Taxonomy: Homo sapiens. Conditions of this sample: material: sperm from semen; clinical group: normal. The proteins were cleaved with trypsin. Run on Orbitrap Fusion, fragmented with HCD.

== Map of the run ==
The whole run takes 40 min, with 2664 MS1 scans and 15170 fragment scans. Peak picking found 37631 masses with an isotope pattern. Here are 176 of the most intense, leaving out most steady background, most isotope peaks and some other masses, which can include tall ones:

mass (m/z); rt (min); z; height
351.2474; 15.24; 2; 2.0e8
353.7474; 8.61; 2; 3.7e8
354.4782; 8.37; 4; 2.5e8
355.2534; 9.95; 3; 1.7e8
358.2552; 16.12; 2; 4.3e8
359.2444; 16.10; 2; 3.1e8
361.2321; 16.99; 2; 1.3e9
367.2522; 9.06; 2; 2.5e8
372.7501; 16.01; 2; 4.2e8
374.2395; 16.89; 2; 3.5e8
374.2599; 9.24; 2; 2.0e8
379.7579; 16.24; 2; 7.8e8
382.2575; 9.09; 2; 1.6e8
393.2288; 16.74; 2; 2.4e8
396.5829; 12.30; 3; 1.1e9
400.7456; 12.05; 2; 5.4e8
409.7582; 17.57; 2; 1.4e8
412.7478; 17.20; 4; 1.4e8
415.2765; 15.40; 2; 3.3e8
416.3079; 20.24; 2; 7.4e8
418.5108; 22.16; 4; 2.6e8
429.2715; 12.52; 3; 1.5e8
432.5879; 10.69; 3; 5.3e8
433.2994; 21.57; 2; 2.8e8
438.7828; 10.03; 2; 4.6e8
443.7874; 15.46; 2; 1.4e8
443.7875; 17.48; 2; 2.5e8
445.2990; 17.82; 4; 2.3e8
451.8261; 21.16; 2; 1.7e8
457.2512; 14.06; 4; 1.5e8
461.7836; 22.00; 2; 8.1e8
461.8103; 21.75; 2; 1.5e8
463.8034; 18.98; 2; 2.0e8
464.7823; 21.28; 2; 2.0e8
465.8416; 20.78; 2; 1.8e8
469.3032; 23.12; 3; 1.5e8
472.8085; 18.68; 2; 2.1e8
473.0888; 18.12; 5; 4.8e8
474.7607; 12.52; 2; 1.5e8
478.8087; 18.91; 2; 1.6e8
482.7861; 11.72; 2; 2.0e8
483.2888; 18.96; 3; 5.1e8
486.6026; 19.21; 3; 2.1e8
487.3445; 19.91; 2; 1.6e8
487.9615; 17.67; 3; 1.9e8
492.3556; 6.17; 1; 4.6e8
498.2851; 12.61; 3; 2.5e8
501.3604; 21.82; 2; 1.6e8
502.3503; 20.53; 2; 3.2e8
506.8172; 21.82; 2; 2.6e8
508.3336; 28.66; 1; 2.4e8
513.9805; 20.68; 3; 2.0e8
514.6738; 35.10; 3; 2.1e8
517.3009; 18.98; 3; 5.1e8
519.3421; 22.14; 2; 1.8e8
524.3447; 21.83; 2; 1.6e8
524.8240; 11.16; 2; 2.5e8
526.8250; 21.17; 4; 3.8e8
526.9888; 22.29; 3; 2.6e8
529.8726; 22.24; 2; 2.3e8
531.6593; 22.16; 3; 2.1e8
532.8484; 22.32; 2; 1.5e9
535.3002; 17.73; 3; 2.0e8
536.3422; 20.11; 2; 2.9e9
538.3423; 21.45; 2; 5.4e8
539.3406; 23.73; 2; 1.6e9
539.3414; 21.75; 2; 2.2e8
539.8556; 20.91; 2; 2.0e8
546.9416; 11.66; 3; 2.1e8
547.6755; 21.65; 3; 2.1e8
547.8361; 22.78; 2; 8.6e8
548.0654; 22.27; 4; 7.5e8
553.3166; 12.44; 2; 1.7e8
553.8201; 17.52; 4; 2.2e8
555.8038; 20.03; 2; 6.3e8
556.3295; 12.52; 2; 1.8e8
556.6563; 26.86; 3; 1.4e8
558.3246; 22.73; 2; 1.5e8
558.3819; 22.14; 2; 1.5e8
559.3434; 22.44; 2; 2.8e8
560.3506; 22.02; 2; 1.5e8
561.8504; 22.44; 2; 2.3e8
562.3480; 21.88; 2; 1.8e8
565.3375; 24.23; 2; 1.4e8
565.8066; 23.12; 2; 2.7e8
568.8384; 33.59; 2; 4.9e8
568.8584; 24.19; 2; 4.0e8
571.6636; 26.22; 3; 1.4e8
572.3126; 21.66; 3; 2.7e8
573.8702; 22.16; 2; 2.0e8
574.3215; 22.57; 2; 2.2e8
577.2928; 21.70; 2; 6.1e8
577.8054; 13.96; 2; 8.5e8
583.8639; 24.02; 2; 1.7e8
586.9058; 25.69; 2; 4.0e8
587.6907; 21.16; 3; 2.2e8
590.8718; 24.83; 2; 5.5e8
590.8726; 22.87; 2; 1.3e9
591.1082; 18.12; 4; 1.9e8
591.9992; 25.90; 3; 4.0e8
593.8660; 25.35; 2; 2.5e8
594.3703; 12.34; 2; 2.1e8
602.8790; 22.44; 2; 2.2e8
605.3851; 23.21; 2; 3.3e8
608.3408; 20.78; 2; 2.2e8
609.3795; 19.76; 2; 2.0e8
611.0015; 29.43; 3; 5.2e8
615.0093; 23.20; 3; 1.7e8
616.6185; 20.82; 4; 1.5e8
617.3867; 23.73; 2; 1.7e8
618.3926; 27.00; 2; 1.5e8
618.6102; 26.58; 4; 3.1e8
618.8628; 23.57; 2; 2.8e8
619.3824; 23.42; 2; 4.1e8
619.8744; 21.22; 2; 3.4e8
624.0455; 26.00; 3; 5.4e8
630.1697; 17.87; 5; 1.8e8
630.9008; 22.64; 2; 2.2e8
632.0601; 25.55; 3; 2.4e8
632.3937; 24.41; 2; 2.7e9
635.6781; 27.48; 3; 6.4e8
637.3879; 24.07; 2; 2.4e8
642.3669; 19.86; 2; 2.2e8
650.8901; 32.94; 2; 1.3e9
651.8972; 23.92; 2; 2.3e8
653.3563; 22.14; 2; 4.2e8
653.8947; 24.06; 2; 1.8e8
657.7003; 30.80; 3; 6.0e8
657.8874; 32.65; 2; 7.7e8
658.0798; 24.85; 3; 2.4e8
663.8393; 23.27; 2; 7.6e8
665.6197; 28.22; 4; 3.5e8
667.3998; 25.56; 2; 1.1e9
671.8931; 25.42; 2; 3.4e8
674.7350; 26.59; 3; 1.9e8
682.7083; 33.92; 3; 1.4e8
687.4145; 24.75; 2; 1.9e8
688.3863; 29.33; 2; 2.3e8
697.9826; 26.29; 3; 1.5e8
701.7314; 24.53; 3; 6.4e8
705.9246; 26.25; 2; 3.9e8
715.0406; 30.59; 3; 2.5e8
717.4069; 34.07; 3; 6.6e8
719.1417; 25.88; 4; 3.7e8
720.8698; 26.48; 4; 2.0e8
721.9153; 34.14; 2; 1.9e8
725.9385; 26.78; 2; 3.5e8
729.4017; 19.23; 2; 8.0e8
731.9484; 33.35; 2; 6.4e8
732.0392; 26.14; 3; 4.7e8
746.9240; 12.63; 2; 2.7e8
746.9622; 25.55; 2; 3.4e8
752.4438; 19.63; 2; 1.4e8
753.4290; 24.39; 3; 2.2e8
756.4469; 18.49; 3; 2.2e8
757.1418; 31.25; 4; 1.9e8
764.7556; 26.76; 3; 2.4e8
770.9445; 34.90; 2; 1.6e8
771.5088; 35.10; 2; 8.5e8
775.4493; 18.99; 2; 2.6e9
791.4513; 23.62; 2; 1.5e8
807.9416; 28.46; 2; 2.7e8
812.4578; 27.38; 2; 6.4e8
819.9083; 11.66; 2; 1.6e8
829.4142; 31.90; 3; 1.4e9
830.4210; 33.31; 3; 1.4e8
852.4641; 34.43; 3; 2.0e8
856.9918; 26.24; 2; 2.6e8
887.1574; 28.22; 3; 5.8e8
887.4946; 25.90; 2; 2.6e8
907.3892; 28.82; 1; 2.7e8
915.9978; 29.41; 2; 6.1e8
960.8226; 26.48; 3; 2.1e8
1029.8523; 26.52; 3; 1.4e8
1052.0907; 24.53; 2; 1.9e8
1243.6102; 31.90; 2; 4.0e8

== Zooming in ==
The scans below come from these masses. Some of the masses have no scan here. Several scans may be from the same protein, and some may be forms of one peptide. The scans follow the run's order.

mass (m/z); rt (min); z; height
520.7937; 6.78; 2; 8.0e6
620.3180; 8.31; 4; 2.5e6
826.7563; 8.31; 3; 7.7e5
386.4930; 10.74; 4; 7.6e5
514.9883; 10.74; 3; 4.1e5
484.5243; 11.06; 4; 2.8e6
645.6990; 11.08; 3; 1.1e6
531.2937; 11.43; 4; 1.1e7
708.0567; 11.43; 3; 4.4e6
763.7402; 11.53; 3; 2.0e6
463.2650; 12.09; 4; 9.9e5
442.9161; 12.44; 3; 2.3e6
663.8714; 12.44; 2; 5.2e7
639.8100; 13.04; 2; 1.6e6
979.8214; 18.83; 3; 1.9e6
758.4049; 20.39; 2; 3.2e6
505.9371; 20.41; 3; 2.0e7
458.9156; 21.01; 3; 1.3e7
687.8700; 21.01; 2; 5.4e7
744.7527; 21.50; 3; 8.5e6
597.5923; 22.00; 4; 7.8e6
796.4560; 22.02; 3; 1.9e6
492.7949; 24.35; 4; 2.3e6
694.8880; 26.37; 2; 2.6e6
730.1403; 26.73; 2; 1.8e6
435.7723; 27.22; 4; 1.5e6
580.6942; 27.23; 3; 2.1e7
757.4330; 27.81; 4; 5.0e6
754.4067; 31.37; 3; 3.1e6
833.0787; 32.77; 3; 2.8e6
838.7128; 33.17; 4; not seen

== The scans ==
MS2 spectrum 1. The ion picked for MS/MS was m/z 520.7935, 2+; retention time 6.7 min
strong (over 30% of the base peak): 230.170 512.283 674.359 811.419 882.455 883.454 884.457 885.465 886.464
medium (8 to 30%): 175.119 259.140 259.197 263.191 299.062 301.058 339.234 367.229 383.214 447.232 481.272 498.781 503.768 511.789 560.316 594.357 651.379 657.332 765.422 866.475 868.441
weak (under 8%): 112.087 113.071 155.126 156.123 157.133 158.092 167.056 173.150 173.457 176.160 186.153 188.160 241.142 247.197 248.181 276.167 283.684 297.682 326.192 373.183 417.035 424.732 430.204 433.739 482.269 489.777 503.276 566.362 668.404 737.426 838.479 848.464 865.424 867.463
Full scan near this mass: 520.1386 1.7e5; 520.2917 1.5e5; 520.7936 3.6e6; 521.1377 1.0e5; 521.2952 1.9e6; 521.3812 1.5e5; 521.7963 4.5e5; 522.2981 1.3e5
Sequence: (tmt)-HNLGNTR
Estimated confidence: 99%
Not ruled out: -
Source protein: Myeloid leukemia factor 1 (MLF1, P58340)
Ions assigned: 112.087 (immonium R-NH3) | 158.092 (y1-NH3) | 175.119 (y1) | 230.170 (whole tag) | 259.140 (y2-NH3) | 276.167 (y2) | 326.192 (b4++) | 339.234 (a1) | 367.229 (b1) | 373.183 (y3-NH3) | 383.214 (b5++) | 424.732 (b6-H2O++) | 430.204 (y4-NH3) | 433.739 (b6++) | 447.232 (y4) | 481.272 (b2) | 511.789 (prec-H2O++) | 512.283 (prec-NH3++) | 560.316 (y5) | 566.362 (a3) | 594.357 (b3) | 651.379 (b4) | 657.332 (y6-NH3) | 674.359 (y6) | 737.426 (a5) | 765.422 (b5) | 838.479 (a6) | 848.464 (b6-H2O) | 866.475 (b6)

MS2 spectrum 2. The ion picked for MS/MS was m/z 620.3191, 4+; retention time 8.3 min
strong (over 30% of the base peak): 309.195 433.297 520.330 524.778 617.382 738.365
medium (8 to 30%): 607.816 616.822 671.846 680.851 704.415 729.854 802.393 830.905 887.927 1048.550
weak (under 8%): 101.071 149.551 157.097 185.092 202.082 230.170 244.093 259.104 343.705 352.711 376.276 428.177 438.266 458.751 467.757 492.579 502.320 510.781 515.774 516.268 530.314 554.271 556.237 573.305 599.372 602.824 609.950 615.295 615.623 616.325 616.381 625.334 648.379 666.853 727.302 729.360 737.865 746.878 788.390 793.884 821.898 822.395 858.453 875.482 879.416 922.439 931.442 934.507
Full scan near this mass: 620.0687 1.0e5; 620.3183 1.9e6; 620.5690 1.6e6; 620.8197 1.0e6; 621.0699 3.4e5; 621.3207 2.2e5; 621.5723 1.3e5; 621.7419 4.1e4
Sequence: (ac)-M(ox)GC(cam)GLRK(tmt)LEDPDDSPSGK(tmt)
Estimated confidence: 30%
Not ruled out: -
Ions assigned: 157.097 (int(SP-CO)) | 185.092 (int(SP)) | 230.170 (whole tag) | 309.195 (y4++) | 343.705 (y5-H2O++) | 352.711 (y5++) | 376.276 (y1) | 433.297 (y2) | 502.320 (y3-H2O) | 516.268 (y8++) | 520.330 (y3) | 599.372 (y4-H2O) | 617.382 (y4) | 666.853 (b9++) | 704.415 (y5) | 821.898 (b12-NH3++) | 822.395 (b12-NH3++ isotope) | 887.927 (b13++) | 922.439 (b14-H2O++) | 931.442 (b14++)

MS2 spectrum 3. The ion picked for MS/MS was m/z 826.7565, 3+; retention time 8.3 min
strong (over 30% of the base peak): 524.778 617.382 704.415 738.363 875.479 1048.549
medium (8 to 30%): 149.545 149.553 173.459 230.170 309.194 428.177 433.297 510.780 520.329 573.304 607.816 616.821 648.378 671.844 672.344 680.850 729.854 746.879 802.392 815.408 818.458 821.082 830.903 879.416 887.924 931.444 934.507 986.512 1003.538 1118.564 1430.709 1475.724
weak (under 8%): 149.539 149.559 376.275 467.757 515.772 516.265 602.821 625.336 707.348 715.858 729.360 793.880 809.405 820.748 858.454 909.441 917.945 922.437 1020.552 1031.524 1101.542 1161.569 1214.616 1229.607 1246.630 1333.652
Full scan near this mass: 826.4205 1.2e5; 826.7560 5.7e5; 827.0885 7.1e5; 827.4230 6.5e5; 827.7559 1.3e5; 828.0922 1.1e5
Sequence: none found

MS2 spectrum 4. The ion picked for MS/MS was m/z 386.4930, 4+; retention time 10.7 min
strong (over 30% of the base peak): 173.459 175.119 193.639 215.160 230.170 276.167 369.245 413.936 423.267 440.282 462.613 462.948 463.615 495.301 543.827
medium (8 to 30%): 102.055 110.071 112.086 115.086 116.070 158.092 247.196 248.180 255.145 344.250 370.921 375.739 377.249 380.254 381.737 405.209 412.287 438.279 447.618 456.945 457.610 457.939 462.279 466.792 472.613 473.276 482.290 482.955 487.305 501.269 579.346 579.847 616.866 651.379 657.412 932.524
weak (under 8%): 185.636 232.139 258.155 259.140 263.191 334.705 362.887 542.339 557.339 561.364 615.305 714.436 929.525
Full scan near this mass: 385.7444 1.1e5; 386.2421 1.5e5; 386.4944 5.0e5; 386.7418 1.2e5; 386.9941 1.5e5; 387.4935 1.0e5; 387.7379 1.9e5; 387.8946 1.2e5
Sequence: (tmt)-RAPGGIK(tmt)ETR
Estimated confidence: 99%
Not ruled out: -
Source protein: Myeloid leukemia factor 1 (MLF1, P58340)
Ions assigned: 102.055 (immonium E) | 112.086 (immonium R-NH3) | 158.092 (y1-NH3) | 175.119 (y1) | 193.639 (b1++) | 230.170 (whole tag) | 258.155 (y2-H2O) | 259.140 (y2-NH3) | 276.167 (y2) | 334.705 (b5++) | 362.887 (y8+++) | 380.254 (b7+++) | 381.737 (y4++) | 405.209 (y3) | 423.267 (b8+++) | 438.279 (y5++) | 440.282 (b2-NH3) | 466.792 (y6++) | 487.305 (int(K(tmt)E)) | 495.301 (y7++) | 543.827 (y8++) | 561.364 (b7-NH3++) | 579.346 (y9++) | 579.847 (y9++ isotope) | 651.379 (b5-NH3) | 657.412 (int(GIK(tmt)E))

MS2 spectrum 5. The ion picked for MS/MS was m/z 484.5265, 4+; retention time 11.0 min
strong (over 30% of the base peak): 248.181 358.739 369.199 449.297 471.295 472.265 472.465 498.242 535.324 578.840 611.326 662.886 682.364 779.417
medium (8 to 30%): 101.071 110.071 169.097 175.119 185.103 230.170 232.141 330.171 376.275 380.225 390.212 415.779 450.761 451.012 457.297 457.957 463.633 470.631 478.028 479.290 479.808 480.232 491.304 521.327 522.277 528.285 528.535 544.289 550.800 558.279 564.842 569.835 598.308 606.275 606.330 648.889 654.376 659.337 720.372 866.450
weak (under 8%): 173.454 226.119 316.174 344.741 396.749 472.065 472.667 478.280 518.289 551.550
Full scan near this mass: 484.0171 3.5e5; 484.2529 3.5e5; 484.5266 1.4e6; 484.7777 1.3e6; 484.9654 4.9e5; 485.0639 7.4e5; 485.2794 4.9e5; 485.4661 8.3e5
Sequence: (tmt)-EK(tmt)PQQSPAIEHGR
Estimated confidence: 99%
Not ruled out: -
Source protein: Myeloid leukemia factor 1 (MLF1, P58340)
Ions assigned: 101.071 (immonium Q) | 110.071 (immonium H) | 169.097 (int(PA)) | 175.119 (y1) | 185.103 (y3++) | 226.119 (int(PQ)) | 230.170 (whole tag) | 232.141 (y2) | 358.739 (b2++) | 369.199 (y3) | 390.212 (y7++) | 471.295 (b4++) | 480.232 (y4-H2O) | 498.242 (y4) | 535.324 (b5++) | 569.835 (b6-H2O++) | 578.840 (b6++) | 611.326 (y5) | 654.376 (b8-NH3++) | 662.886 (b8++) | 682.364 (y6) | 779.417 (y7) | 866.450 (y8)

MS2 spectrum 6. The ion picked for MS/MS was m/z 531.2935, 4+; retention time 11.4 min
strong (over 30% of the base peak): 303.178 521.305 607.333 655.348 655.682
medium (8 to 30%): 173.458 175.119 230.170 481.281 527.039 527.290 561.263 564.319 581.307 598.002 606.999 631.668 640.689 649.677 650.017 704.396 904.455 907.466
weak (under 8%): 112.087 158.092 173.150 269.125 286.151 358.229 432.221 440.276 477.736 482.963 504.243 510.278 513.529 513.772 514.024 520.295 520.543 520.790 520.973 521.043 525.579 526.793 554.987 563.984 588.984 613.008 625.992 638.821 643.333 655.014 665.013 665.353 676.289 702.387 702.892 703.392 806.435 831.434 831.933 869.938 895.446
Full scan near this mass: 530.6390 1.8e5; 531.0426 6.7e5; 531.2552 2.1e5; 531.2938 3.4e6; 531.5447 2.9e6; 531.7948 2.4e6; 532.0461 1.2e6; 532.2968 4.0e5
Sequence: (tmt)-QMK(tmt)DK(tmt)QDEEQR
Estimated confidence: 99%
Not ruled out: -
Source protein: Calreticulin (CALR, P27797)
Ions assigned: 112.087 (immonium R-NH3) | 158.092 (y1-NH3) | 175.119 (y1) | 230.170 (whole tag) | 286.151 (y2-NH3) | 303.178 (y2) | 358.229 (b1) | 432.221 (y3) | 440.276 (b5+++) | 481.281 (b4++) | 482.963 (b6+++) | 521.305 (b7+++) | 526.793 (prec-H2O++++) | 527.039 (prec-NH3++++) | 527.290 (prec-NH3++++ isotope) | 561.263 (y4) | 564.319 (b8+++) | 581.307 (y7++) | 588.984 (y10+++) | 607.333 (b9+++) | 638.821 (y8++) | 650.017 (b10+++) | 676.289 (y5)

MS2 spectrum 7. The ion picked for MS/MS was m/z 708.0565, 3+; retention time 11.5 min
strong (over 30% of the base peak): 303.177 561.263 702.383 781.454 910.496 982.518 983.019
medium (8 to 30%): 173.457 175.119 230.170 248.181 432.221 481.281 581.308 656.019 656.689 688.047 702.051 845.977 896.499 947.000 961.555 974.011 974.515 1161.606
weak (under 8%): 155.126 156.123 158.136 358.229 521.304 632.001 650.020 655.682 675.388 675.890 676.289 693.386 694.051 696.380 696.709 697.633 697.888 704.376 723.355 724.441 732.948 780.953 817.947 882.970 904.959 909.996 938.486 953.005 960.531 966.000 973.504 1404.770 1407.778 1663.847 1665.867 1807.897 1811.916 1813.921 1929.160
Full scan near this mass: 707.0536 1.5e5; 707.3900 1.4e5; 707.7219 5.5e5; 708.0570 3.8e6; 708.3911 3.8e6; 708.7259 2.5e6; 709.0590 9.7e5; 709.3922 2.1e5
Same neutral mass as scan 6, at another charge and at about the same time. Recurring here: scan 6's b1, b4++, y1, y2, y3, y4, y5 and y7++.
Sequence: (tmt)-QMK(tmt)DK(tmt)QDEEQR
Estimated confidence: 99%
Not ruled out: -
Source protein: Calreticulin (CALR, P27797)
Ions assigned: 175.119 (y1) | 230.170 (whole tag) | 303.177 (y2) | 358.229 (b1) | 432.221 (y3) | 481.281 (b4++) | 561.263 (y4) | 581.308 (y7++) | 676.289 (y5) | 702.051 (prec-H2O+++) | 702.383 (prec-NH3+++) | 781.454 (b7++) | 845.977 (b8++) | 882.970 (y10++) | 910.496 (b9++) | 961.555 (b4) | 1161.606 (y7)

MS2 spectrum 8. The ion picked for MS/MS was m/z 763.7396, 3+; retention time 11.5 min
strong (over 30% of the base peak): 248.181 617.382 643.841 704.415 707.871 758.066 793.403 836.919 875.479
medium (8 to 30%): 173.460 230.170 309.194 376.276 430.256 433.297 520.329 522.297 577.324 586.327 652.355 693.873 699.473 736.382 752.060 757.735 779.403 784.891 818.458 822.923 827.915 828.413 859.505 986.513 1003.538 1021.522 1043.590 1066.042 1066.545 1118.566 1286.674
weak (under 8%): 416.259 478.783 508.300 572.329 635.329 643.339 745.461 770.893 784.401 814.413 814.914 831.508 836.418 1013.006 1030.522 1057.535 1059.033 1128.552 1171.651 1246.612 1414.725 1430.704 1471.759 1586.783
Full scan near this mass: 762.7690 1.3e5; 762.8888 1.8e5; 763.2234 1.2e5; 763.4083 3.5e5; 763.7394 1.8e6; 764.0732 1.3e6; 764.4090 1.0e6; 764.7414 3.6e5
Sequence: GC(cam)GLRK(tmt)LEDPDDSSPGK(tmt)
Estimated confidence: 15%
Not ruled out: GC(cam)GLRK(tmt)LEDPDDSPSGK(tmt), 10%
These differ by one swap of neighbours.
Source protein: Raftlin-2 (RFTN2, Q52LD8), if the peptide is right
Ions assigned for the leading candidate: 230.170 (whole tag) | 309.194 (y4++) | 376.276 (y1) | 433.297 (y2) | 572.329 (b8++) | 617.382 (y4) | 704.415 (y5) | 757.735 (prec-H2O+++) | 758.066 (prec-NH3+++) | 793.403 (b12++) | 827.915 (b13-H2O++) | 828.413 (b13-H2O++ isotope) | 836.919 (b13++)

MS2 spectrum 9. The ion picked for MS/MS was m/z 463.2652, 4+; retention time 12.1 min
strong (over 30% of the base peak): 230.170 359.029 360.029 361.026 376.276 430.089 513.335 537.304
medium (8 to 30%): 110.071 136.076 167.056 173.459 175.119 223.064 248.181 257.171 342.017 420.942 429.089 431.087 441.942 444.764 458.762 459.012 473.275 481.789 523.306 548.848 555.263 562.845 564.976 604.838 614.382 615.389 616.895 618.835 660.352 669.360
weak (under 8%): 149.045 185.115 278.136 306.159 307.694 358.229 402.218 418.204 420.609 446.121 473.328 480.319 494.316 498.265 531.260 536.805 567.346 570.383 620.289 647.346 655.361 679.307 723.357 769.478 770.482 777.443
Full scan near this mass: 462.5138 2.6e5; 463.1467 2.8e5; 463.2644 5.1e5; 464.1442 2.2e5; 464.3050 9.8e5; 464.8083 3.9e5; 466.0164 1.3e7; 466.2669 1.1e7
Sequence: (tmt)-DGEK(tmt)GQYTHK(tmt)
Estimated confidence: 99%
Not ruled out: -
Source protein: Phosphatidylinositol transfer protein alpha isoform (PITPNA, Q00169) (or a close relative)
Ions assigned: 110.071 (immonium H) | 136.076 (immonium Y) | 230.170 (whole tag) | 257.171 (y2++) | 307.694 (y3++) | 376.276 (y1) | 402.218 (b2) | 444.764 (b4++) | 458.762 (prec-H2O++++) | 459.012 (prec-NH3++++) | 473.275 (b5++) | 513.335 (y2) | 531.260 (b3) | 537.304 (b6++) | 614.382 (y3) | 618.835 (b7++) | 660.352 (b8-H2O++) | 669.360 (b8++) | 777.443 (y4)

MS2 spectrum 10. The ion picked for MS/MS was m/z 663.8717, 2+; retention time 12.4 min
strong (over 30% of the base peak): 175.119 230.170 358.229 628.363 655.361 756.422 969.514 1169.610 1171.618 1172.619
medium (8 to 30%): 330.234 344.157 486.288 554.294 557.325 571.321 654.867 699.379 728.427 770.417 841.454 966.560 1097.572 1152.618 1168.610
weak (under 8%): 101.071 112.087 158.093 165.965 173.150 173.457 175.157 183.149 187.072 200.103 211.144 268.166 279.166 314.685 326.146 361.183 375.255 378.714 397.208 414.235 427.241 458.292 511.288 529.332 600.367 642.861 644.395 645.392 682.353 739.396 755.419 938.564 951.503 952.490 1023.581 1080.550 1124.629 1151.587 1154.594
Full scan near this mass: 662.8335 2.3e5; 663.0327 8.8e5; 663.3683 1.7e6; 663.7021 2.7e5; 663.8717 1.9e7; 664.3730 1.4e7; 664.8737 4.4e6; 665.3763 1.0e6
Sequence: (tmt)-QQAAQPLGER
Estimated confidence: 99%
Not ruled out: -
Source protein: Ethanolamine-phosphate cytidylyltransferase (PCYT2, Q99447)
Ions assigned: 101.071 (immonium Q) | 112.087 (immonium R-NH3) | 158.093 (y1-NH3) | 175.119 (y1) | 183.149 (int(PL-CO)) | 187.072 (int(GE)) | 200.103 (int(QA)) | 211.144 (int(PL)) | 230.170 (whole tag) | 268.166 (int(PLG)) | 330.234 (a1) | 344.157 (y3-NH3) | 358.229 (b1) | 361.183 (y3) | 397.208 (int(PLGE)) | 458.292 (a2) | 486.288 (b2) | 529.332 (a3) | 554.294 (y5-NH3) | 557.325 (b3) | 571.321 (y5) | 600.367 (a4) | 628.363 (b4) | 654.867 (prec-H2O++) | 655.361 (prec-NH3++) | 682.353 (y6-NH3) | 699.379 (y6) | 728.427 (a5) | 739.396 (b5-NH3) | 756.422 (b5) | 770.417 (y7) | 841.454 (y8) | 938.564 (a7) | 951.503 (y9-H2O) | 952.490 (y9-NH3) | 966.560 (b7) | 969.514 (y9) | 1023.581 (b8) | 1124.629 (a9) | 1152.618 (b9)

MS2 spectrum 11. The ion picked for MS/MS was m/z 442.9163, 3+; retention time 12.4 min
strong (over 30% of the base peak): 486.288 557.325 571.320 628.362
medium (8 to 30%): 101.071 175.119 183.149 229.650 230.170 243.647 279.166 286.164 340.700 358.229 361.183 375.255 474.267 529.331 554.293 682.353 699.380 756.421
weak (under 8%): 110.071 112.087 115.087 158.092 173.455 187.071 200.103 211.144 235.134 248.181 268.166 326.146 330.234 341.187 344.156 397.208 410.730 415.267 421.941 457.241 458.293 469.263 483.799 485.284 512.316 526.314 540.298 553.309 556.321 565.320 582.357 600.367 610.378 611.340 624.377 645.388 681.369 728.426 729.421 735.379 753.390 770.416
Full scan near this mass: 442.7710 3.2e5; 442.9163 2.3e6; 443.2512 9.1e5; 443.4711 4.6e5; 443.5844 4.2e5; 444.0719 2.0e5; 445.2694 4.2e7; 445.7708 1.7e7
The same neutral mass as scan 10, at another charge and at about the same time. Shared peaks include that scan's b3, b4, b5, y1, y3, y5, y6 and y7.
Sequence: (tmt)-QQAAQPLGER
Estimated confidence: 99%
Not ruled out: -
Source protein: Ethanolamine-phosphate cytidylyltransferase (PCYT2, Q99447)
Ions assigned: 101.071 (immonium Q) | 112.087 (immonium R-NH3) | 158.092 (y1-NH3) | 175.119 (y1) | 183.149 (int(PL-CO)) | 187.071 (int(GE)) | 200.103 (int(QA)) | 211.144 (int(PL)) | 230.170 (whole tag) | 268.166 (int(PLG)) | 286.164 (y5++) | 330.234 (a1) | 341.187 (y6-H2O++) | 344.156 (y3-NH3) | 358.229 (b1) | 361.183 (y3) | 397.208 (int(PLGE)) | 457.241 (y4-NH3) | 458.293 (a2) | 469.263 (b2-NH3) | 474.267 (y4) | 486.288 (b2) | 529.331 (a3) | 540.298 (b3-NH3) | 553.309 (y5-H2O) | 554.293 (y5-NH3) | 557.325 (b3) | 571.320 (y5) | 600.367 (a4) | 611.340 (b4-NH3) | 628.362 (b4) | 681.369 (y6-H2O) | 682.353 (y6-NH3) | 699.380 (y6) | 728.426 (a5) | 753.390 (y7-NH3) | 756.421 (b5) | 770.416 (y7)

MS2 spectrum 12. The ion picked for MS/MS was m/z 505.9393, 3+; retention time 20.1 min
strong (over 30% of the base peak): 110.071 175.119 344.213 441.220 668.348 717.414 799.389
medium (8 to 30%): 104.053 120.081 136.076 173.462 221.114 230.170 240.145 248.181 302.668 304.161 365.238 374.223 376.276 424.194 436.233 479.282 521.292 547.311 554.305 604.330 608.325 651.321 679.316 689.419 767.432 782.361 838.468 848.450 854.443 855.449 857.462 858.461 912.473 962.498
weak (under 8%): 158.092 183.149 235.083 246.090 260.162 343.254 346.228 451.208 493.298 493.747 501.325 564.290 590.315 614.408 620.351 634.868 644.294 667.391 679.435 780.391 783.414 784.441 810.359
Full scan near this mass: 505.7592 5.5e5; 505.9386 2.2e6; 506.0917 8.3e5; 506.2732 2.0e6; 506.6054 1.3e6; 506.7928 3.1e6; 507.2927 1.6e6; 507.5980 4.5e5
Sequence: (tmt)-NYPIMNLHER
Estimated confidence: 99%
Not ruled out: -
Source protein: Ethanolamine-phosphate cytidylyltransferase (PCYT2, Q99447)
Ions assigned: 104.053 (immonium M) | 110.071 (immonium H) | 136.076 (immonium Y) | 158.092 (y1-NH3) | 175.119 (y1) | 221.114 (y3++) | 230.170 (whole tag) | 246.090 (int(MN)) | 304.161 (y2) | 344.213 (b1) | 424.194 (y3-NH3) | 441.220 (y3) | 479.282 (a2) | 554.305 (y4) | 604.330 (b3) | 651.321 (y5-NH3) | 668.348 (y5) | 689.419 (a4) | 717.414 (b4) | 782.361 (y6-NH3) | 799.389 (y6) | 848.450 (b5) | 912.473 (y7) | 962.498 (b6)

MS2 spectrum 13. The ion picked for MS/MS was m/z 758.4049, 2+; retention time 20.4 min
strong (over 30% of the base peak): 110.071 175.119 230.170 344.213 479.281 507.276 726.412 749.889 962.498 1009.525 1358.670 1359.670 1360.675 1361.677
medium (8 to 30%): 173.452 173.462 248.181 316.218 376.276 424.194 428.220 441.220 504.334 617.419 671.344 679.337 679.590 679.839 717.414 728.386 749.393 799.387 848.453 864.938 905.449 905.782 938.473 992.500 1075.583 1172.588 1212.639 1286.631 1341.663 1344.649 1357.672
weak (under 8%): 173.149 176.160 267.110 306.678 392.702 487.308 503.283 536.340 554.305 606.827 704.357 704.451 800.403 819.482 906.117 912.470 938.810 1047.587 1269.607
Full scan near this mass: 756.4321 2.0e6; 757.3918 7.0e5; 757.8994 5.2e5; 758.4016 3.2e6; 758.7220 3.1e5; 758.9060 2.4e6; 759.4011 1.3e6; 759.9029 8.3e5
The same neutral mass as scan 12, in a different charge state and at about the same time. The peaks in common include scan 12's b4, b5, b6, y1, y3, y4, y6 and y7.
Sequence: (tmt)-NYPIMNLHER
Estimated confidence: 99%
Not ruled out: -
Source protein: Ethanolamine-phosphate cytidylyltransferase (PCYT2, Q99447)
Ions assigned: 110.071 (immonium H) | 175.119 (y1) | 230.170 (whole tag) | 267.110 (int(HE)) | 316.218 (a1) | 344.213 (b1) | 424.194 (y3-NH3) | 441.220 (y3) | 479.281 (a2) | 507.276 (b2) | 554.305 (y4) | 606.827 (b8++) | 671.344 (b9++) | 717.414 (b4) | 749.393 (prec-H2O++) | 749.889 (prec-NH3++) | 799.387 (y6) | 848.453 (b5) | 912.470 (y7) | 962.498 (b6) | 992.500 (y8-NH3) | 1009.525 (y8) | 1047.587 (a7) | 1075.583 (b7) | 1172.588 (y9) | 1212.639 (b8)

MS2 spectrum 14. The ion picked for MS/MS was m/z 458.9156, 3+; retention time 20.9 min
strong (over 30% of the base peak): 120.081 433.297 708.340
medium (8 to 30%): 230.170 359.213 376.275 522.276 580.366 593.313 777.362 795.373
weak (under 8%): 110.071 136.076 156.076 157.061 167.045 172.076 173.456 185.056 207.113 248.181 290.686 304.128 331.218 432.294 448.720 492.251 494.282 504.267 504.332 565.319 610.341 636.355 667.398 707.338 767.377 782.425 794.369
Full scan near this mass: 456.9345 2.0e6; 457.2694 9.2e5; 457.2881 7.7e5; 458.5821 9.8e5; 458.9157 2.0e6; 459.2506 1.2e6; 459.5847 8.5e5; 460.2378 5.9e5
Sequence: (tmt)-EYADSFGK(tmt)
Estimated confidence: 99%
Not ruled out: -
Source protein: Ethanolamine-phosphate cytidylyltransferase (PCYT2, Q99447)
Ions assigned: 120.081 (immonium F) | 136.076 (immonium Y) | 230.170 (whole tag) | 290.686 (y3++) | 331.218 (a1) | 359.213 (b1) | 376.275 (y1) | 433.297 (y2) | 494.282 (a2) | 504.267 (b2-H2O) | 522.276 (b2) | 565.319 (a3) | 580.366 (y3) | 593.313 (b3) | 667.398 (y4) | 708.340 (b4) | 767.377 (a5) | 777.362 (b5-H2O) | 782.425 (y5) | 795.373 (b5)

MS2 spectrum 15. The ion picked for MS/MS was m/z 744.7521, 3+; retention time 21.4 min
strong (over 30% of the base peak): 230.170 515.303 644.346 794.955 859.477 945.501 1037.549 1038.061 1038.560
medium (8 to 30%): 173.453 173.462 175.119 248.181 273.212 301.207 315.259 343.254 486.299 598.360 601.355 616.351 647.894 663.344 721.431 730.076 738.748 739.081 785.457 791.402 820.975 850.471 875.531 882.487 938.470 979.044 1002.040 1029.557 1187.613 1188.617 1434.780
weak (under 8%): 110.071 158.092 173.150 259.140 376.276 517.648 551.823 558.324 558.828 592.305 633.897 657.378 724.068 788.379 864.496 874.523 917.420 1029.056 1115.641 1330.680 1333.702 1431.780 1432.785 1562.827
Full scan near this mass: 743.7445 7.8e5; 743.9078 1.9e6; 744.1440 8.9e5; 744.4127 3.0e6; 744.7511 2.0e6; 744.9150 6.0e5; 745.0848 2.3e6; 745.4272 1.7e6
Sequence: (tmt)-IGDEPPK(tmt)VFQASTQTR
Estimated confidence: 99%
Not ruled out: -
Source protein: Myeloid leukemia factor 1 (MLF1, P58340)
Ions assigned: 158.092 (y1-NH3) | 175.119 (y1) | 230.170 (whole tag) | 259.140 (y2-NH3) | 315.259 (a1) | 343.254 (b1) | 515.303 (b3) | 592.305 (y5) | 598.360 (b7++) | 616.351 (a4) | 644.346 (b4) | 647.894 (b8++) | 663.344 (y6) | 721.431 (b9++) | 738.748 (prec-H2O+++) | 739.081 (prec-NH3+++) | 785.457 (b10++) | 791.402 (y7) | 794.955 (y12++) | 820.975 (b11++) | 850.471 (y13-H2O++) | 859.477 (y13++) | 864.496 (b12++) | 938.470 (y8) | 945.501 (y15++) | 979.044 (b14++)

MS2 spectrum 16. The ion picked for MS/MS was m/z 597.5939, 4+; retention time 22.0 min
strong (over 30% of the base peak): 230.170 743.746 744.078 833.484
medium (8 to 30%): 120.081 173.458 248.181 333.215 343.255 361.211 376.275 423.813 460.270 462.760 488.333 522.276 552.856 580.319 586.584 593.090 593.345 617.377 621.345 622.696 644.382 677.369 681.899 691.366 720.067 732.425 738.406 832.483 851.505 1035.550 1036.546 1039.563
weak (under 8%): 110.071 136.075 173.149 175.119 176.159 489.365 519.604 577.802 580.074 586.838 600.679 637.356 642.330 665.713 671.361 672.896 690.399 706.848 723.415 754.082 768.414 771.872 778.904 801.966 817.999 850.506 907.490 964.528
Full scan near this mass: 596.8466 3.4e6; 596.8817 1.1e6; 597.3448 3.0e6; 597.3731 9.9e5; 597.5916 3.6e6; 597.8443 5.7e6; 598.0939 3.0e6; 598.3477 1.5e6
Sequence: (tmt)-YEVFRTEEEEK(tmt)IK(tmt)
Estimated confidence: 99%
Not ruled out: -
Source protein: Ubiquitin carboxyl-terminal hydrolase isozyme L3 (UCHL3, P15374)
Ions assigned: 120.081 (immonium F) | 136.075 (immonium Y) | 230.170 (whole tag) | 376.275 (y1) | 423.813 (y3++) | 462.760 (b5++) | 488.333 (y4++) | 489.365 (y2) | 522.276 (b2) | 552.856 (y5++) | 577.802 (b7++) | 593.090 (prec-H2O++++) | 593.345 (prec-H2O++++ isotope) | 617.377 (y6++) | 621.345 (b3) | 622.696 (y11+++) | 642.330 (b8++) | 665.713 (y12+++) | 671.361 (b12+++) | 672.896 (y7-H2O++) | 681.899 (y7++) | 706.848 (b9++) | 723.415 (y8-H2O++) | 732.425 (y8++) | 768.414 (b4) | 801.966 (y9-NH3++) | 907.490 (b5-NH3)

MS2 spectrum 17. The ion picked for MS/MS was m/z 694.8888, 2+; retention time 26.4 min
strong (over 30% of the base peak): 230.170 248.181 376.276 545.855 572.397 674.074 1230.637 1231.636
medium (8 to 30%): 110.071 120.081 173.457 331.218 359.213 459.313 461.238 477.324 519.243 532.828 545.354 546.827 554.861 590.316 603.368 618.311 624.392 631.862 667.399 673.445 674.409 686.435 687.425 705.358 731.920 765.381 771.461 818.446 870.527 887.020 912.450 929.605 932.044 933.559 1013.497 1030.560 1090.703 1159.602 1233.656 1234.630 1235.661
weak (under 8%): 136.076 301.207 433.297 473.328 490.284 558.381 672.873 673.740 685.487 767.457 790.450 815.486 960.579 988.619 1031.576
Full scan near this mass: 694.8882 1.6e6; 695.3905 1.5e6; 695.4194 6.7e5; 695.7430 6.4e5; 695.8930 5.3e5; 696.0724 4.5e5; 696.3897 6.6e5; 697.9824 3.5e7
Sequence: (tmt)-EC(cam)VFFTK(tmt)
Estimated confidence: 99%
Not ruled out: -
Source protein: Transient receptor potential cation channel subfamily M member 8 (TRPM8, Q7Z2W7)
Ions assigned: 120.081 (immonium F) | 230.170 (whole tag) | 331.218 (a1) | 359.213 (b1) | 376.276 (y1) | 459.313 (y2-H2O) | 477.324 (y2) | 519.243 (b2) | 590.316 (a3) | 618.311 (b3) | 624.392 (y3) | 765.381 (b4) | 771.461 (y4) | 870.527 (y5) | 912.450 (b5) | 1013.497 (b6) | 1030.560 (y6)

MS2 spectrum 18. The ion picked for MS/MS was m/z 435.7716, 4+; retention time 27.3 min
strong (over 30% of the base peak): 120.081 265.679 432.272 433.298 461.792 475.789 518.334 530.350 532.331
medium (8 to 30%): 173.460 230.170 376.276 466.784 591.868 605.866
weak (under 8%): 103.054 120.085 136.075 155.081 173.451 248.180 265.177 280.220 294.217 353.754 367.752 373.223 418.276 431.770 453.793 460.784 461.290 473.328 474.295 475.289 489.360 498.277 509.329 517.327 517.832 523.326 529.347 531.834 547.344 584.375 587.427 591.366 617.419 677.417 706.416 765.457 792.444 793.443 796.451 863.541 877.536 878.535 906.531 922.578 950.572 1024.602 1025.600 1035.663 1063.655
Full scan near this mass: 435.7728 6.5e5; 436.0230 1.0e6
Sequence: (tmt)-K(tmt)FESLFPGK(tmt)
Estimated confidence: 99%
Not ruled out: -
Source protein: Protein flightless-1 homolog (FLII, Q13045)
Ions assigned: 120.081 (immonium F) | 155.081 (int(PG)) | 230.170 (whole tag) | 265.679 (y3++) | 294.217 (b1++) | 367.752 (b2++) | 376.276 (y1) | 432.272 (b3++) | 433.298 (y2) | 466.784 (b4-H2O++) | 475.789 (b4++) | 523.326 (b5-H2O++) | 530.350 (y3) | 532.331 (b5++) | 587.427 (b1) | 605.866 (b6++) | 677.417 (y4) | 863.541 (b3) | 877.536 (y6) | 922.578 (a4) | 950.572 (b4) | 1035.663 (a5) | 1063.655 (b5)

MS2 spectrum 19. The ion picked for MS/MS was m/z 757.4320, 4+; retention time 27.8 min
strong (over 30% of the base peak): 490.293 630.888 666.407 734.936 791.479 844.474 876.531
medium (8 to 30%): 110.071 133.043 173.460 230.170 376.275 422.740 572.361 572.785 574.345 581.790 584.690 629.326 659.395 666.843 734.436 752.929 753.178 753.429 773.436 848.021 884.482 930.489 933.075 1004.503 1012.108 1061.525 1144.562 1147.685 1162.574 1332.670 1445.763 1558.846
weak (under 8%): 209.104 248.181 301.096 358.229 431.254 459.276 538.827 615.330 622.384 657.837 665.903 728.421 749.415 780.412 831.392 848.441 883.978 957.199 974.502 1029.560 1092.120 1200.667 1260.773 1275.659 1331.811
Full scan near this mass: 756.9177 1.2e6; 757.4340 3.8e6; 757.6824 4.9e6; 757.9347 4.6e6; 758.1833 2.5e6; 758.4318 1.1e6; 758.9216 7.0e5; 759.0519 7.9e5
Sequence: (tmt)-QTISNAC(cam)GTIGLIHAIANNK(tmt)DK(tmt)
Estimated confidence: 99%
Not ruled out: -
Source protein: Ubiquitin carboxyl-terminal hydrolase isozyme L3 (UCHL3, P15374)
Ions assigned: 110.071 (immonium H) | 133.043 (immonium C(cam)) | 209.104 (int(HA)) | 230.170 (whole tag) | 358.229 (b1) | 376.275 (y1) | 459.276 (b2) | 490.293 (y9+++) | 538.827 (y5++) | 572.361 (b3) | 574.345 (y6++) | 584.690 (y12+++) | 622.384 (y13+++) | 630.888 (y7++) | 659.395 (b4) | 666.407 (y8++) | 728.421 (y16+++) | 734.936 (y9++) | 752.929 (prec-H2O++++) | 753.178 (prec-NH3++++) | 753.429 (prec-NH3++++ isotope) | 773.436 (b5) | 791.479 (y10++) | 844.474 (b6) | 848.021 (y11++) | 876.531 (y12++) | 883.978 (b15++) | 884.482 (b21+++) | 933.075 (y13++) | 1004.503 (b7) | 1012.108 (y15++) | 1061.525 (b8) | 1092.120 (y16++) | 1144.562 (b9-H2O) | 1147.685 (y6) | 1162.574 (b9) | 1260.773 (y7) | 1275.659 (b10) | 1331.811 (y8) | 1332.670 (b11) | 1445.763 (b12) | 1558.846 (b13)

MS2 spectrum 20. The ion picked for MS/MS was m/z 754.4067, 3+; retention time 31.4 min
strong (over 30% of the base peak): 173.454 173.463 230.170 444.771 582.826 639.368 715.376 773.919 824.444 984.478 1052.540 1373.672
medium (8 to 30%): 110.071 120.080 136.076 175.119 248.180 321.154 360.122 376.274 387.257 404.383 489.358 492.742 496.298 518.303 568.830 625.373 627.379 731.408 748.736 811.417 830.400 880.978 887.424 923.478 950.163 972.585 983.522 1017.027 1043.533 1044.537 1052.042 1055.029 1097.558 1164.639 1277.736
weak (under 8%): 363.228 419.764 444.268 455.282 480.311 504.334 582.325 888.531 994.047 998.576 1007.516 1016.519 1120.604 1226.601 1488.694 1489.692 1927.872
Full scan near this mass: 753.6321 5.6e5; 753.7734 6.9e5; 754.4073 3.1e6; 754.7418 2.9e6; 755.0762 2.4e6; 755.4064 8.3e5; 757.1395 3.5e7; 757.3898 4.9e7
Sequence: (tmt)-WK(tmt)DFELPGDTLYYR
Estimated confidence: 99%
Not ruled out: -
Source protein: Zinc finger ZZ-type and EF-hand domain-containing protein 1 (ZZEF1, O43149)
Ions assigned: 120.080 (immonium F) | 136.076 (immonium Y) | 175.119 (y1) | 230.170 (whole tag) | 321.154 (y2-NH3) | 387.257 (b2++) | 444.771 (b3++) | 492.742 (y8++) | 518.303 (b4++) | 582.826 (b5++) | 639.368 (b6++) | 715.376 (y5) | 748.736 (prec-NH3+++) | 773.919 (b9++) | 824.444 (b10++) | 830.400 (y6) | 880.978 (b11++) | 887.424 (y7) | 888.531 (b3) | 923.478 (y13++) | 984.478 (y8) | 1097.558 (y9) | 1164.639 (b5) | 1226.601 (y10) | 1277.736 (b6) | 1373.672 (y11) | 1488.694 (y12) | 1489.692 (y12 isotope)

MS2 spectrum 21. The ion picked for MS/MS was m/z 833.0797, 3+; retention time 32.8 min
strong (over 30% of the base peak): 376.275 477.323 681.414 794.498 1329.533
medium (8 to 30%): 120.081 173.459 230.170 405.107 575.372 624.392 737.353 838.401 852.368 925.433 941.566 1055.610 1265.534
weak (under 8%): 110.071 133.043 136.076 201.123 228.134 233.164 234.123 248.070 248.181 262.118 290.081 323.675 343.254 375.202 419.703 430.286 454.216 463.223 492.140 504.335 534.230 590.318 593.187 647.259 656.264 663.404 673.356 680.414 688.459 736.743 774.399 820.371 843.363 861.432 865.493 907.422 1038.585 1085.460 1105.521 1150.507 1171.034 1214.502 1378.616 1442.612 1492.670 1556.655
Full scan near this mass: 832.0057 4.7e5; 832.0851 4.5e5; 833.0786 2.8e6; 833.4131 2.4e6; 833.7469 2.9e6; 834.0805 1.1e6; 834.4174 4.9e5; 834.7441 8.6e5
Sequence: (tmt)-LSC(cam)M(ox)TSC(cam)EDINFLGFTK(tmt)
Estimated confidence: 99%
Not ruled out: -
Source protein: Prostate and testis expressed protein 2 (PATE2, Q6UY27)
Ions assigned: 120.081 (immonium F) | 133.043 (immonium C(cam)) | 228.134 (int(IN)) | 230.170 (whole tag) | 234.123 (int(NF-CO)) | 248.070 (int(SC(cam))) | 262.118 (int(NF)) | 290.081 (int(C(cam)E)) | 343.254 (b1) | 375.202 (int(INF)) | 376.275 (y1) | 405.107 (int(C(cam)ED)) | 430.286 (b2) | 477.323 (y2) | 492.140 (int(SC(cam)ED)) | 590.318 (b3) | 624.392 (y3) | 663.404 (y4-H2O) | 673.356 (b4-CH4SO) | 681.414 (y4) | 737.353 (b4) | 774.399 (b5-CH4SO) | 794.498 (y5) | 838.401 (b5) | 861.432 (b6-CH4SO) | 907.422 (b6-H2O) | 925.433 (b6) | 941.566 (y6) | 1038.585 (y7-NH3) | 1055.610 (y7) | 1085.460 (b7) | 1150.507 (b8-CH4SO) | 1214.502 (b8) | 1265.534 (b9-CH4SO) | 1329.533 (b9) | 1378.616 (b10-CH4SO) | 1442.612 (b10) | 1492.670 (b11-CH4SO) | 1556.655 (b11)

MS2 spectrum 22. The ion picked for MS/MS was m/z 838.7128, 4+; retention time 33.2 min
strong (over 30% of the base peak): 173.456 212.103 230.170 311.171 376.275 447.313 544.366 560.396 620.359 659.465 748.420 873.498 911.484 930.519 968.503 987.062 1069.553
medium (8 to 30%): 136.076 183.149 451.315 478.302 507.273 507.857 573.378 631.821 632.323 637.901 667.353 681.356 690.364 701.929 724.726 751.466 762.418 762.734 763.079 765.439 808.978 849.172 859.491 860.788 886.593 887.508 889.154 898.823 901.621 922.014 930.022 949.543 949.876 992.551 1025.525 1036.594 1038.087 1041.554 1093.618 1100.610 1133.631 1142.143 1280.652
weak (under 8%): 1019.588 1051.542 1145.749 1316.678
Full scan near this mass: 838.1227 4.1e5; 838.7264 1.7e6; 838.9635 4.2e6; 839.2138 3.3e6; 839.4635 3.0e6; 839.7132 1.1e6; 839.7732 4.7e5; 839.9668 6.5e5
Sequence: (tmt)-NYLQYGTPNVLNEDVQEMLK(tmt)PAK(tmt)
Estimated confidence: 99%
Not ruled out: -
Source protein: Beta-defensin 129 (DEFB129, Q9H1M3)
Ions assigned: 136.076 (immonium Y) | 212.103 (int(PN)) | 230.170 (whole tag) | 311.171 (int(PNV)) | 376.275 (y1) | 447.313 (y2) | 451.315 (y4++) | 507.273 (b2) | 507.857 (y5++) | 544.366 (y3) | 573.378 (y6++) | 620.359 (b3) | 637.901 (y7++) | 701.929 (y8++) | 748.420 (b4) | 751.466 (y9++) | 808.978 (y10++) | 873.498 (y11++) | 901.621 (y4) | 911.484 (b5) | 922.014 (y12-NH3++) | 930.519 (y12++) | 968.503 (b6) | 987.062 (y13++) | 1036.594 (y14++) | 1041.554 (a7) | 1051.542 (b7-H2O) | 1069.553 (b7) | 1093.618 (y15++) | 1133.631 (y16-NH3++) | 1142.143 (y16++) | 1145.749 (y6) | 1280.652 (b9)

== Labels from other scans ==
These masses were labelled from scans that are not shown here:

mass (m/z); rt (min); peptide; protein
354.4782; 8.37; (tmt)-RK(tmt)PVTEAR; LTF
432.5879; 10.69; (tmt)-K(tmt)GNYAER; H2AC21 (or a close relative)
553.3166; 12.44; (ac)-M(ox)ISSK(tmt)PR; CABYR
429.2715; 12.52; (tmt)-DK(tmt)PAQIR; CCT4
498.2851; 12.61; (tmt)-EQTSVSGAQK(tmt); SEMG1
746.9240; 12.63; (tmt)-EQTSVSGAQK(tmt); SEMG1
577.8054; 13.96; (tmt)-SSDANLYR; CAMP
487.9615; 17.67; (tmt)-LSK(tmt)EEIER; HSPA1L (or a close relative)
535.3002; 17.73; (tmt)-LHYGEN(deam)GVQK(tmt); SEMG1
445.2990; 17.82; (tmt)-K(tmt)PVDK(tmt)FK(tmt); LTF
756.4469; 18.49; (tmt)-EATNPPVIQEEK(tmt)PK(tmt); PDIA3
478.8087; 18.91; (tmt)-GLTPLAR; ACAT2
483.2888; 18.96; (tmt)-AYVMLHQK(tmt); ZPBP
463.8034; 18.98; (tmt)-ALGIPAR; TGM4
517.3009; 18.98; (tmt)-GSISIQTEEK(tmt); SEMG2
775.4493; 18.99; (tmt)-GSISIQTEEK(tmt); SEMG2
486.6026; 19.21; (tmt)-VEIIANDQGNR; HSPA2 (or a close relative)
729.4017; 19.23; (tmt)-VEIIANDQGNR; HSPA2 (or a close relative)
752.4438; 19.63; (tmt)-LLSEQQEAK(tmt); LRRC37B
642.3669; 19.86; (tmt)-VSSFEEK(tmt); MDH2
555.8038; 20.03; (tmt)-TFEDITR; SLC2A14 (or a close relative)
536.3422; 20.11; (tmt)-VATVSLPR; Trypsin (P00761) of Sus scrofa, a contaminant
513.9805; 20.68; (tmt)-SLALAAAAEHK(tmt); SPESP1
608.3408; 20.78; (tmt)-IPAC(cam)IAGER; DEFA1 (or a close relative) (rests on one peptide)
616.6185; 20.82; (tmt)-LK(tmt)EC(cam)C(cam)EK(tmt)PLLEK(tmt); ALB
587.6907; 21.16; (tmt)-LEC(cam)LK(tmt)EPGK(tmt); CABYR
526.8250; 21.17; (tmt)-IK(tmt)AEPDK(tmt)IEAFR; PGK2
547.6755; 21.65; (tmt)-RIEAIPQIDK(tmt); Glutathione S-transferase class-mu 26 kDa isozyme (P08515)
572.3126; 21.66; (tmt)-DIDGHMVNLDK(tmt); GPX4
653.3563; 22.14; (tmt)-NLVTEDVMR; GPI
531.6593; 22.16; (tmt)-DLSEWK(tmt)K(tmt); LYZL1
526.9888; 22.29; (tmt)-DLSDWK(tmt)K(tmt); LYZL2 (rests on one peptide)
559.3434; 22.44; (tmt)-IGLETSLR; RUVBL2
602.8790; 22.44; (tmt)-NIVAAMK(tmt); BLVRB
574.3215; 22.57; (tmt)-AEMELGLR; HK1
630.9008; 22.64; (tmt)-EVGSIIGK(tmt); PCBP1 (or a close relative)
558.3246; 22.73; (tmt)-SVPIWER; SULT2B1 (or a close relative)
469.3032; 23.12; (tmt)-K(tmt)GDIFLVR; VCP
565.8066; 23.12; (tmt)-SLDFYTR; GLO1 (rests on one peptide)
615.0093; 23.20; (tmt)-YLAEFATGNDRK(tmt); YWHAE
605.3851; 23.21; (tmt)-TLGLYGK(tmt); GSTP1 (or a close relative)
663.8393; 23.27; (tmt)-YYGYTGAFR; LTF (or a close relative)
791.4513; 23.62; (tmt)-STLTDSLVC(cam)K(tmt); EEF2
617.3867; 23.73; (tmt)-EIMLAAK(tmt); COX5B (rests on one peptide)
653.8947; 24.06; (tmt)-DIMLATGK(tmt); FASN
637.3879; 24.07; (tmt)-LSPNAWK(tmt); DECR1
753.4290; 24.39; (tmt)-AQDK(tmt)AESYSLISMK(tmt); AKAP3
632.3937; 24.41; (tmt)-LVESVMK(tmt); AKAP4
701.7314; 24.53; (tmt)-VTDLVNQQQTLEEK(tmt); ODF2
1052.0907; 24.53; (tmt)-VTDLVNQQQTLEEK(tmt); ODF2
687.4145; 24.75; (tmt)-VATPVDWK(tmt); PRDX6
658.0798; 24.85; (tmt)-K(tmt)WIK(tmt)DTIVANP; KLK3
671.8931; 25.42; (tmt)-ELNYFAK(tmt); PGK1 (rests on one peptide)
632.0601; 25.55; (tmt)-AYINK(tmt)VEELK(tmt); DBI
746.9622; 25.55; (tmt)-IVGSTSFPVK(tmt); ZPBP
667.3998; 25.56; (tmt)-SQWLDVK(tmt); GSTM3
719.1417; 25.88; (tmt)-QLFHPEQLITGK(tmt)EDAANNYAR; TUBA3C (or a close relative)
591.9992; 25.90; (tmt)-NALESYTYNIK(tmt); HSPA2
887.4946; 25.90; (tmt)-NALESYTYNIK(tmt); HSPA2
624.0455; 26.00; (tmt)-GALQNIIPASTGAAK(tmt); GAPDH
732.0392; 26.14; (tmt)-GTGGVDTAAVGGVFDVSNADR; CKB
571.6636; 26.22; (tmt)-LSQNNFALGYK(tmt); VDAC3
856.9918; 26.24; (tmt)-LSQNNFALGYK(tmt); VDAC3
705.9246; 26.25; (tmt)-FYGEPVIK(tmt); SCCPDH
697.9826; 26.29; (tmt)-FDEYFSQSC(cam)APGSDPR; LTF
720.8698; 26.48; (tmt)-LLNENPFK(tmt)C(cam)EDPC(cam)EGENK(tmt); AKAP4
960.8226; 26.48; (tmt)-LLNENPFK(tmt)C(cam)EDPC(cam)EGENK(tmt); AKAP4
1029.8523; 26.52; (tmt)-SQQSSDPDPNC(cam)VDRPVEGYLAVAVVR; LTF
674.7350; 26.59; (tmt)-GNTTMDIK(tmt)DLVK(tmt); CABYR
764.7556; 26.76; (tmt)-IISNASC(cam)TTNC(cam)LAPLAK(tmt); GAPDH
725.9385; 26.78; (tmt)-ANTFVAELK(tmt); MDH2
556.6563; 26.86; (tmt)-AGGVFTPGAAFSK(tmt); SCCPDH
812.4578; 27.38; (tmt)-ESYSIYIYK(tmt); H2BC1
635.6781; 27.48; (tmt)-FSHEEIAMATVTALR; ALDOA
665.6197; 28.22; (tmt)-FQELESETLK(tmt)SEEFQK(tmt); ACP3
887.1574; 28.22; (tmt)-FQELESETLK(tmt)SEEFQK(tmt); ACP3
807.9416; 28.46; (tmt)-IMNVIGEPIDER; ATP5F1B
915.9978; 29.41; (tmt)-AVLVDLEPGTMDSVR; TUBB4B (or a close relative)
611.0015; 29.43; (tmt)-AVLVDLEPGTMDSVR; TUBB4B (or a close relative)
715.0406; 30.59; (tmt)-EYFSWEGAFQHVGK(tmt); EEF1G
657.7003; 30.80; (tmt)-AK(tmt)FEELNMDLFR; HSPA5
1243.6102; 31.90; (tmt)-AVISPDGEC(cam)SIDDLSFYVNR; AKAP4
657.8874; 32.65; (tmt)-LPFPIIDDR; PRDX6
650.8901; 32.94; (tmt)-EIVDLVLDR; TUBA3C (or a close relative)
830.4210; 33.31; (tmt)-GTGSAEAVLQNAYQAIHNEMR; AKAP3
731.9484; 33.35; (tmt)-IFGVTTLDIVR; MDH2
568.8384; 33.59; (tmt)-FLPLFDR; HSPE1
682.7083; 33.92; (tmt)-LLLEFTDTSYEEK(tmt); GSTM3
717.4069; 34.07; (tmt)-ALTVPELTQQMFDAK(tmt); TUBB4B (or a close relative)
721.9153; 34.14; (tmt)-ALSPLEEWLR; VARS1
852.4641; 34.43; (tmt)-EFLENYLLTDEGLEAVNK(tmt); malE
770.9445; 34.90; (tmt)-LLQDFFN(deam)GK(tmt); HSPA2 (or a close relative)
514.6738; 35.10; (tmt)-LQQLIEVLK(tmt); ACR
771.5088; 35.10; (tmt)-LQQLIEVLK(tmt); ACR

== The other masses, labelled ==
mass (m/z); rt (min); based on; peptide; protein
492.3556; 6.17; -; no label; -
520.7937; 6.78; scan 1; (tmt)-HNLGNTR; MLF1
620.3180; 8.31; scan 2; (ac)-M(ox)GC(cam)GLRK(tmt)LEDPDDSPSGK(tmt) (only a guess); -
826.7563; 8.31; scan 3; no label; -
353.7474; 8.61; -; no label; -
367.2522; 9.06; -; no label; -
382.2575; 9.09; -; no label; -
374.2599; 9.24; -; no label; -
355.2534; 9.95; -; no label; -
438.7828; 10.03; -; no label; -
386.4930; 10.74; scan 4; (tmt)-RAPGGIK(tmt)ETR; MLF1
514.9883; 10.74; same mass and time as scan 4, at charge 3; (tmt)-RAPGGIK(tmt)ETR; MLF1
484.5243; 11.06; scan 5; (tmt)-EK(tmt)PQQSPAIEHGR; MLF1
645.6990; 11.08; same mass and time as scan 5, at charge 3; (tmt)-EK(tmt)PQQSPAIEHGR; MLF1
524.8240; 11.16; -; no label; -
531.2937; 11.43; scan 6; (tmt)-QMK(tmt)DK(tmt)QDEEQR; CALR
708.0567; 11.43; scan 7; (tmt)-QMK(tmt)DK(tmt)QDEEQR; CALR
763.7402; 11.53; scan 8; GC(cam)GLRK(tmt)LEDPDDSSPGK(tmt) (only a guess); RFTN2, if the peptide is right
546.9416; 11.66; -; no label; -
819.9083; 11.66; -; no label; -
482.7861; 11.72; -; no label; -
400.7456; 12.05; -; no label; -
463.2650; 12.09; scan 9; (tmt)-DGEK(tmt)GQYTHK(tmt); PITPNA (or a close relative)
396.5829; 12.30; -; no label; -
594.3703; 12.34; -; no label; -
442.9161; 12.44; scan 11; (tmt)-QQAAQPLGER; PCYT2
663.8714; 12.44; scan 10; (tmt)-QQAAQPLGER; PCYT2
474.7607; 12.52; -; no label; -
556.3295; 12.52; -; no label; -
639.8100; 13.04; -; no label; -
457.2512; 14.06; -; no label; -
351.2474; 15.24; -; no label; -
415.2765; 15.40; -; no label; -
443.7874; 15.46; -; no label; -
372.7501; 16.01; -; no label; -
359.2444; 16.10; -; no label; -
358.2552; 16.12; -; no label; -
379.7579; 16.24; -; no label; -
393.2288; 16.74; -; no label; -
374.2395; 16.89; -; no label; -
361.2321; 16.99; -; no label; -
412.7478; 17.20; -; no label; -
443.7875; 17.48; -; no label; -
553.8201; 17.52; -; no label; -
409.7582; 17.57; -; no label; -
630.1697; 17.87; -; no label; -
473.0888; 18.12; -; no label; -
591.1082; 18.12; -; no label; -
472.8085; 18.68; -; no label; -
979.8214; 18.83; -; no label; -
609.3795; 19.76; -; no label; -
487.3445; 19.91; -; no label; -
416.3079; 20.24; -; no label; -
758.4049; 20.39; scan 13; (tmt)-NYPIMNLHER; PCYT2
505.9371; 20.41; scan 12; (tmt)-NYPIMNLHER; PCYT2
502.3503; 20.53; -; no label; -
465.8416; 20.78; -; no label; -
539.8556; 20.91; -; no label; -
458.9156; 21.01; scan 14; (tmt)-EYADSFGK(tmt); PCYT2
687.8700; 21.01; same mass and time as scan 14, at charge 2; (tmt)-EYADSFGK(tmt); PCYT2
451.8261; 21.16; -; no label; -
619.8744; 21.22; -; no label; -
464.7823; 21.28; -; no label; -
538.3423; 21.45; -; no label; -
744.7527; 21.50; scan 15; (tmt)-IGDEPPK(tmt)VFQASTQTR; MLF1
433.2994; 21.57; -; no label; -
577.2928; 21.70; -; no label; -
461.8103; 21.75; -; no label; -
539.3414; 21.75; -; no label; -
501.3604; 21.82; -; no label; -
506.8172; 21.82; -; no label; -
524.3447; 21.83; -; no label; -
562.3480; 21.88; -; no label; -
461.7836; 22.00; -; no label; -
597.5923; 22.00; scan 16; (tmt)-YEVFRTEEEEK(tmt)IK(tmt); UCHL3
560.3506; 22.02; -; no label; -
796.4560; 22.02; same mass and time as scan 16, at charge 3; (tmt)-YEVFRTEEEEK(tmt)IK(tmt); UCHL3
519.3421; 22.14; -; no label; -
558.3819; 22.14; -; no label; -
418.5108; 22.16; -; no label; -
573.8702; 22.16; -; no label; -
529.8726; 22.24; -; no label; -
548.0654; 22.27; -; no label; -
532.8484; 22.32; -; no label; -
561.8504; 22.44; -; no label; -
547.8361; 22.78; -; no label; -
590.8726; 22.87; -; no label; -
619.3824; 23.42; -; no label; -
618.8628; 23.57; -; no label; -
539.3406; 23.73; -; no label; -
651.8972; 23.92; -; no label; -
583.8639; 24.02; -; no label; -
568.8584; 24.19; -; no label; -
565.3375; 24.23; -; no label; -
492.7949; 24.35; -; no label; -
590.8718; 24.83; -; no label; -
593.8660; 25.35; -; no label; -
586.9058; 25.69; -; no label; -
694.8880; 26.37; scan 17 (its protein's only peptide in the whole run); (tmt)-EC(cam)VFFTK(tmt); TRPM8 (rests on one peptide)
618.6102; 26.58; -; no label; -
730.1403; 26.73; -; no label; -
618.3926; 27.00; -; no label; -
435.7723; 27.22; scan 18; (tmt)-K(tmt)FESLFPGK(tmt); FLII
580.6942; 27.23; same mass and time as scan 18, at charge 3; (tmt)-K(tmt)FESLFPGK(tmt); FLII
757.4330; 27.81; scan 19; (tmt)-QTISNAC(cam)GTIGLIHAIANNK(tmt)DK(tmt); UCHL3
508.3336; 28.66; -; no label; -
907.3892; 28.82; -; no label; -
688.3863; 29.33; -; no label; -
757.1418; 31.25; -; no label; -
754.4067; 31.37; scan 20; (tmt)-WK(tmt)DFELPGDTLYYR; ZZEF1
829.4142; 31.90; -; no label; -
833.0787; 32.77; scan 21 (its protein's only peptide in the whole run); (tmt)-LSC(cam)M(ox)TSC(cam)EDINFLGFTK(tmt); PATE2 (rests on one peptide)
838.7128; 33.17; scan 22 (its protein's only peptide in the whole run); (tmt)-NYLQYGTPNVLNEDVQEMLK(tmt)PAK(tmt); DEFB129 (rests on one peptide)

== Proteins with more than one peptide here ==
- Scans 1, 4, 5 and 15: 4 peptides of Myeloid leukemia factor 1 (MLF1, P58340). These scans cover residues 116-141, 211-217 and 235-247 of its 268 residues.
- Scans 10, 11, 12, 13 and 14: 3 peptides of Ethanolamine-phosphate cytidylyltransferase (PCYT2, Q99447). These scans cover residues 172-179, 262-271 and 376-385 of its 389 residues.
- Scans 16 and 19: 2 peptides of Ubiquitin carboxyl-terminal hydrolase isozyme L3 (UCHL3, P15374). These scans cover residues 62-74 and 89-110 of its 230 residues.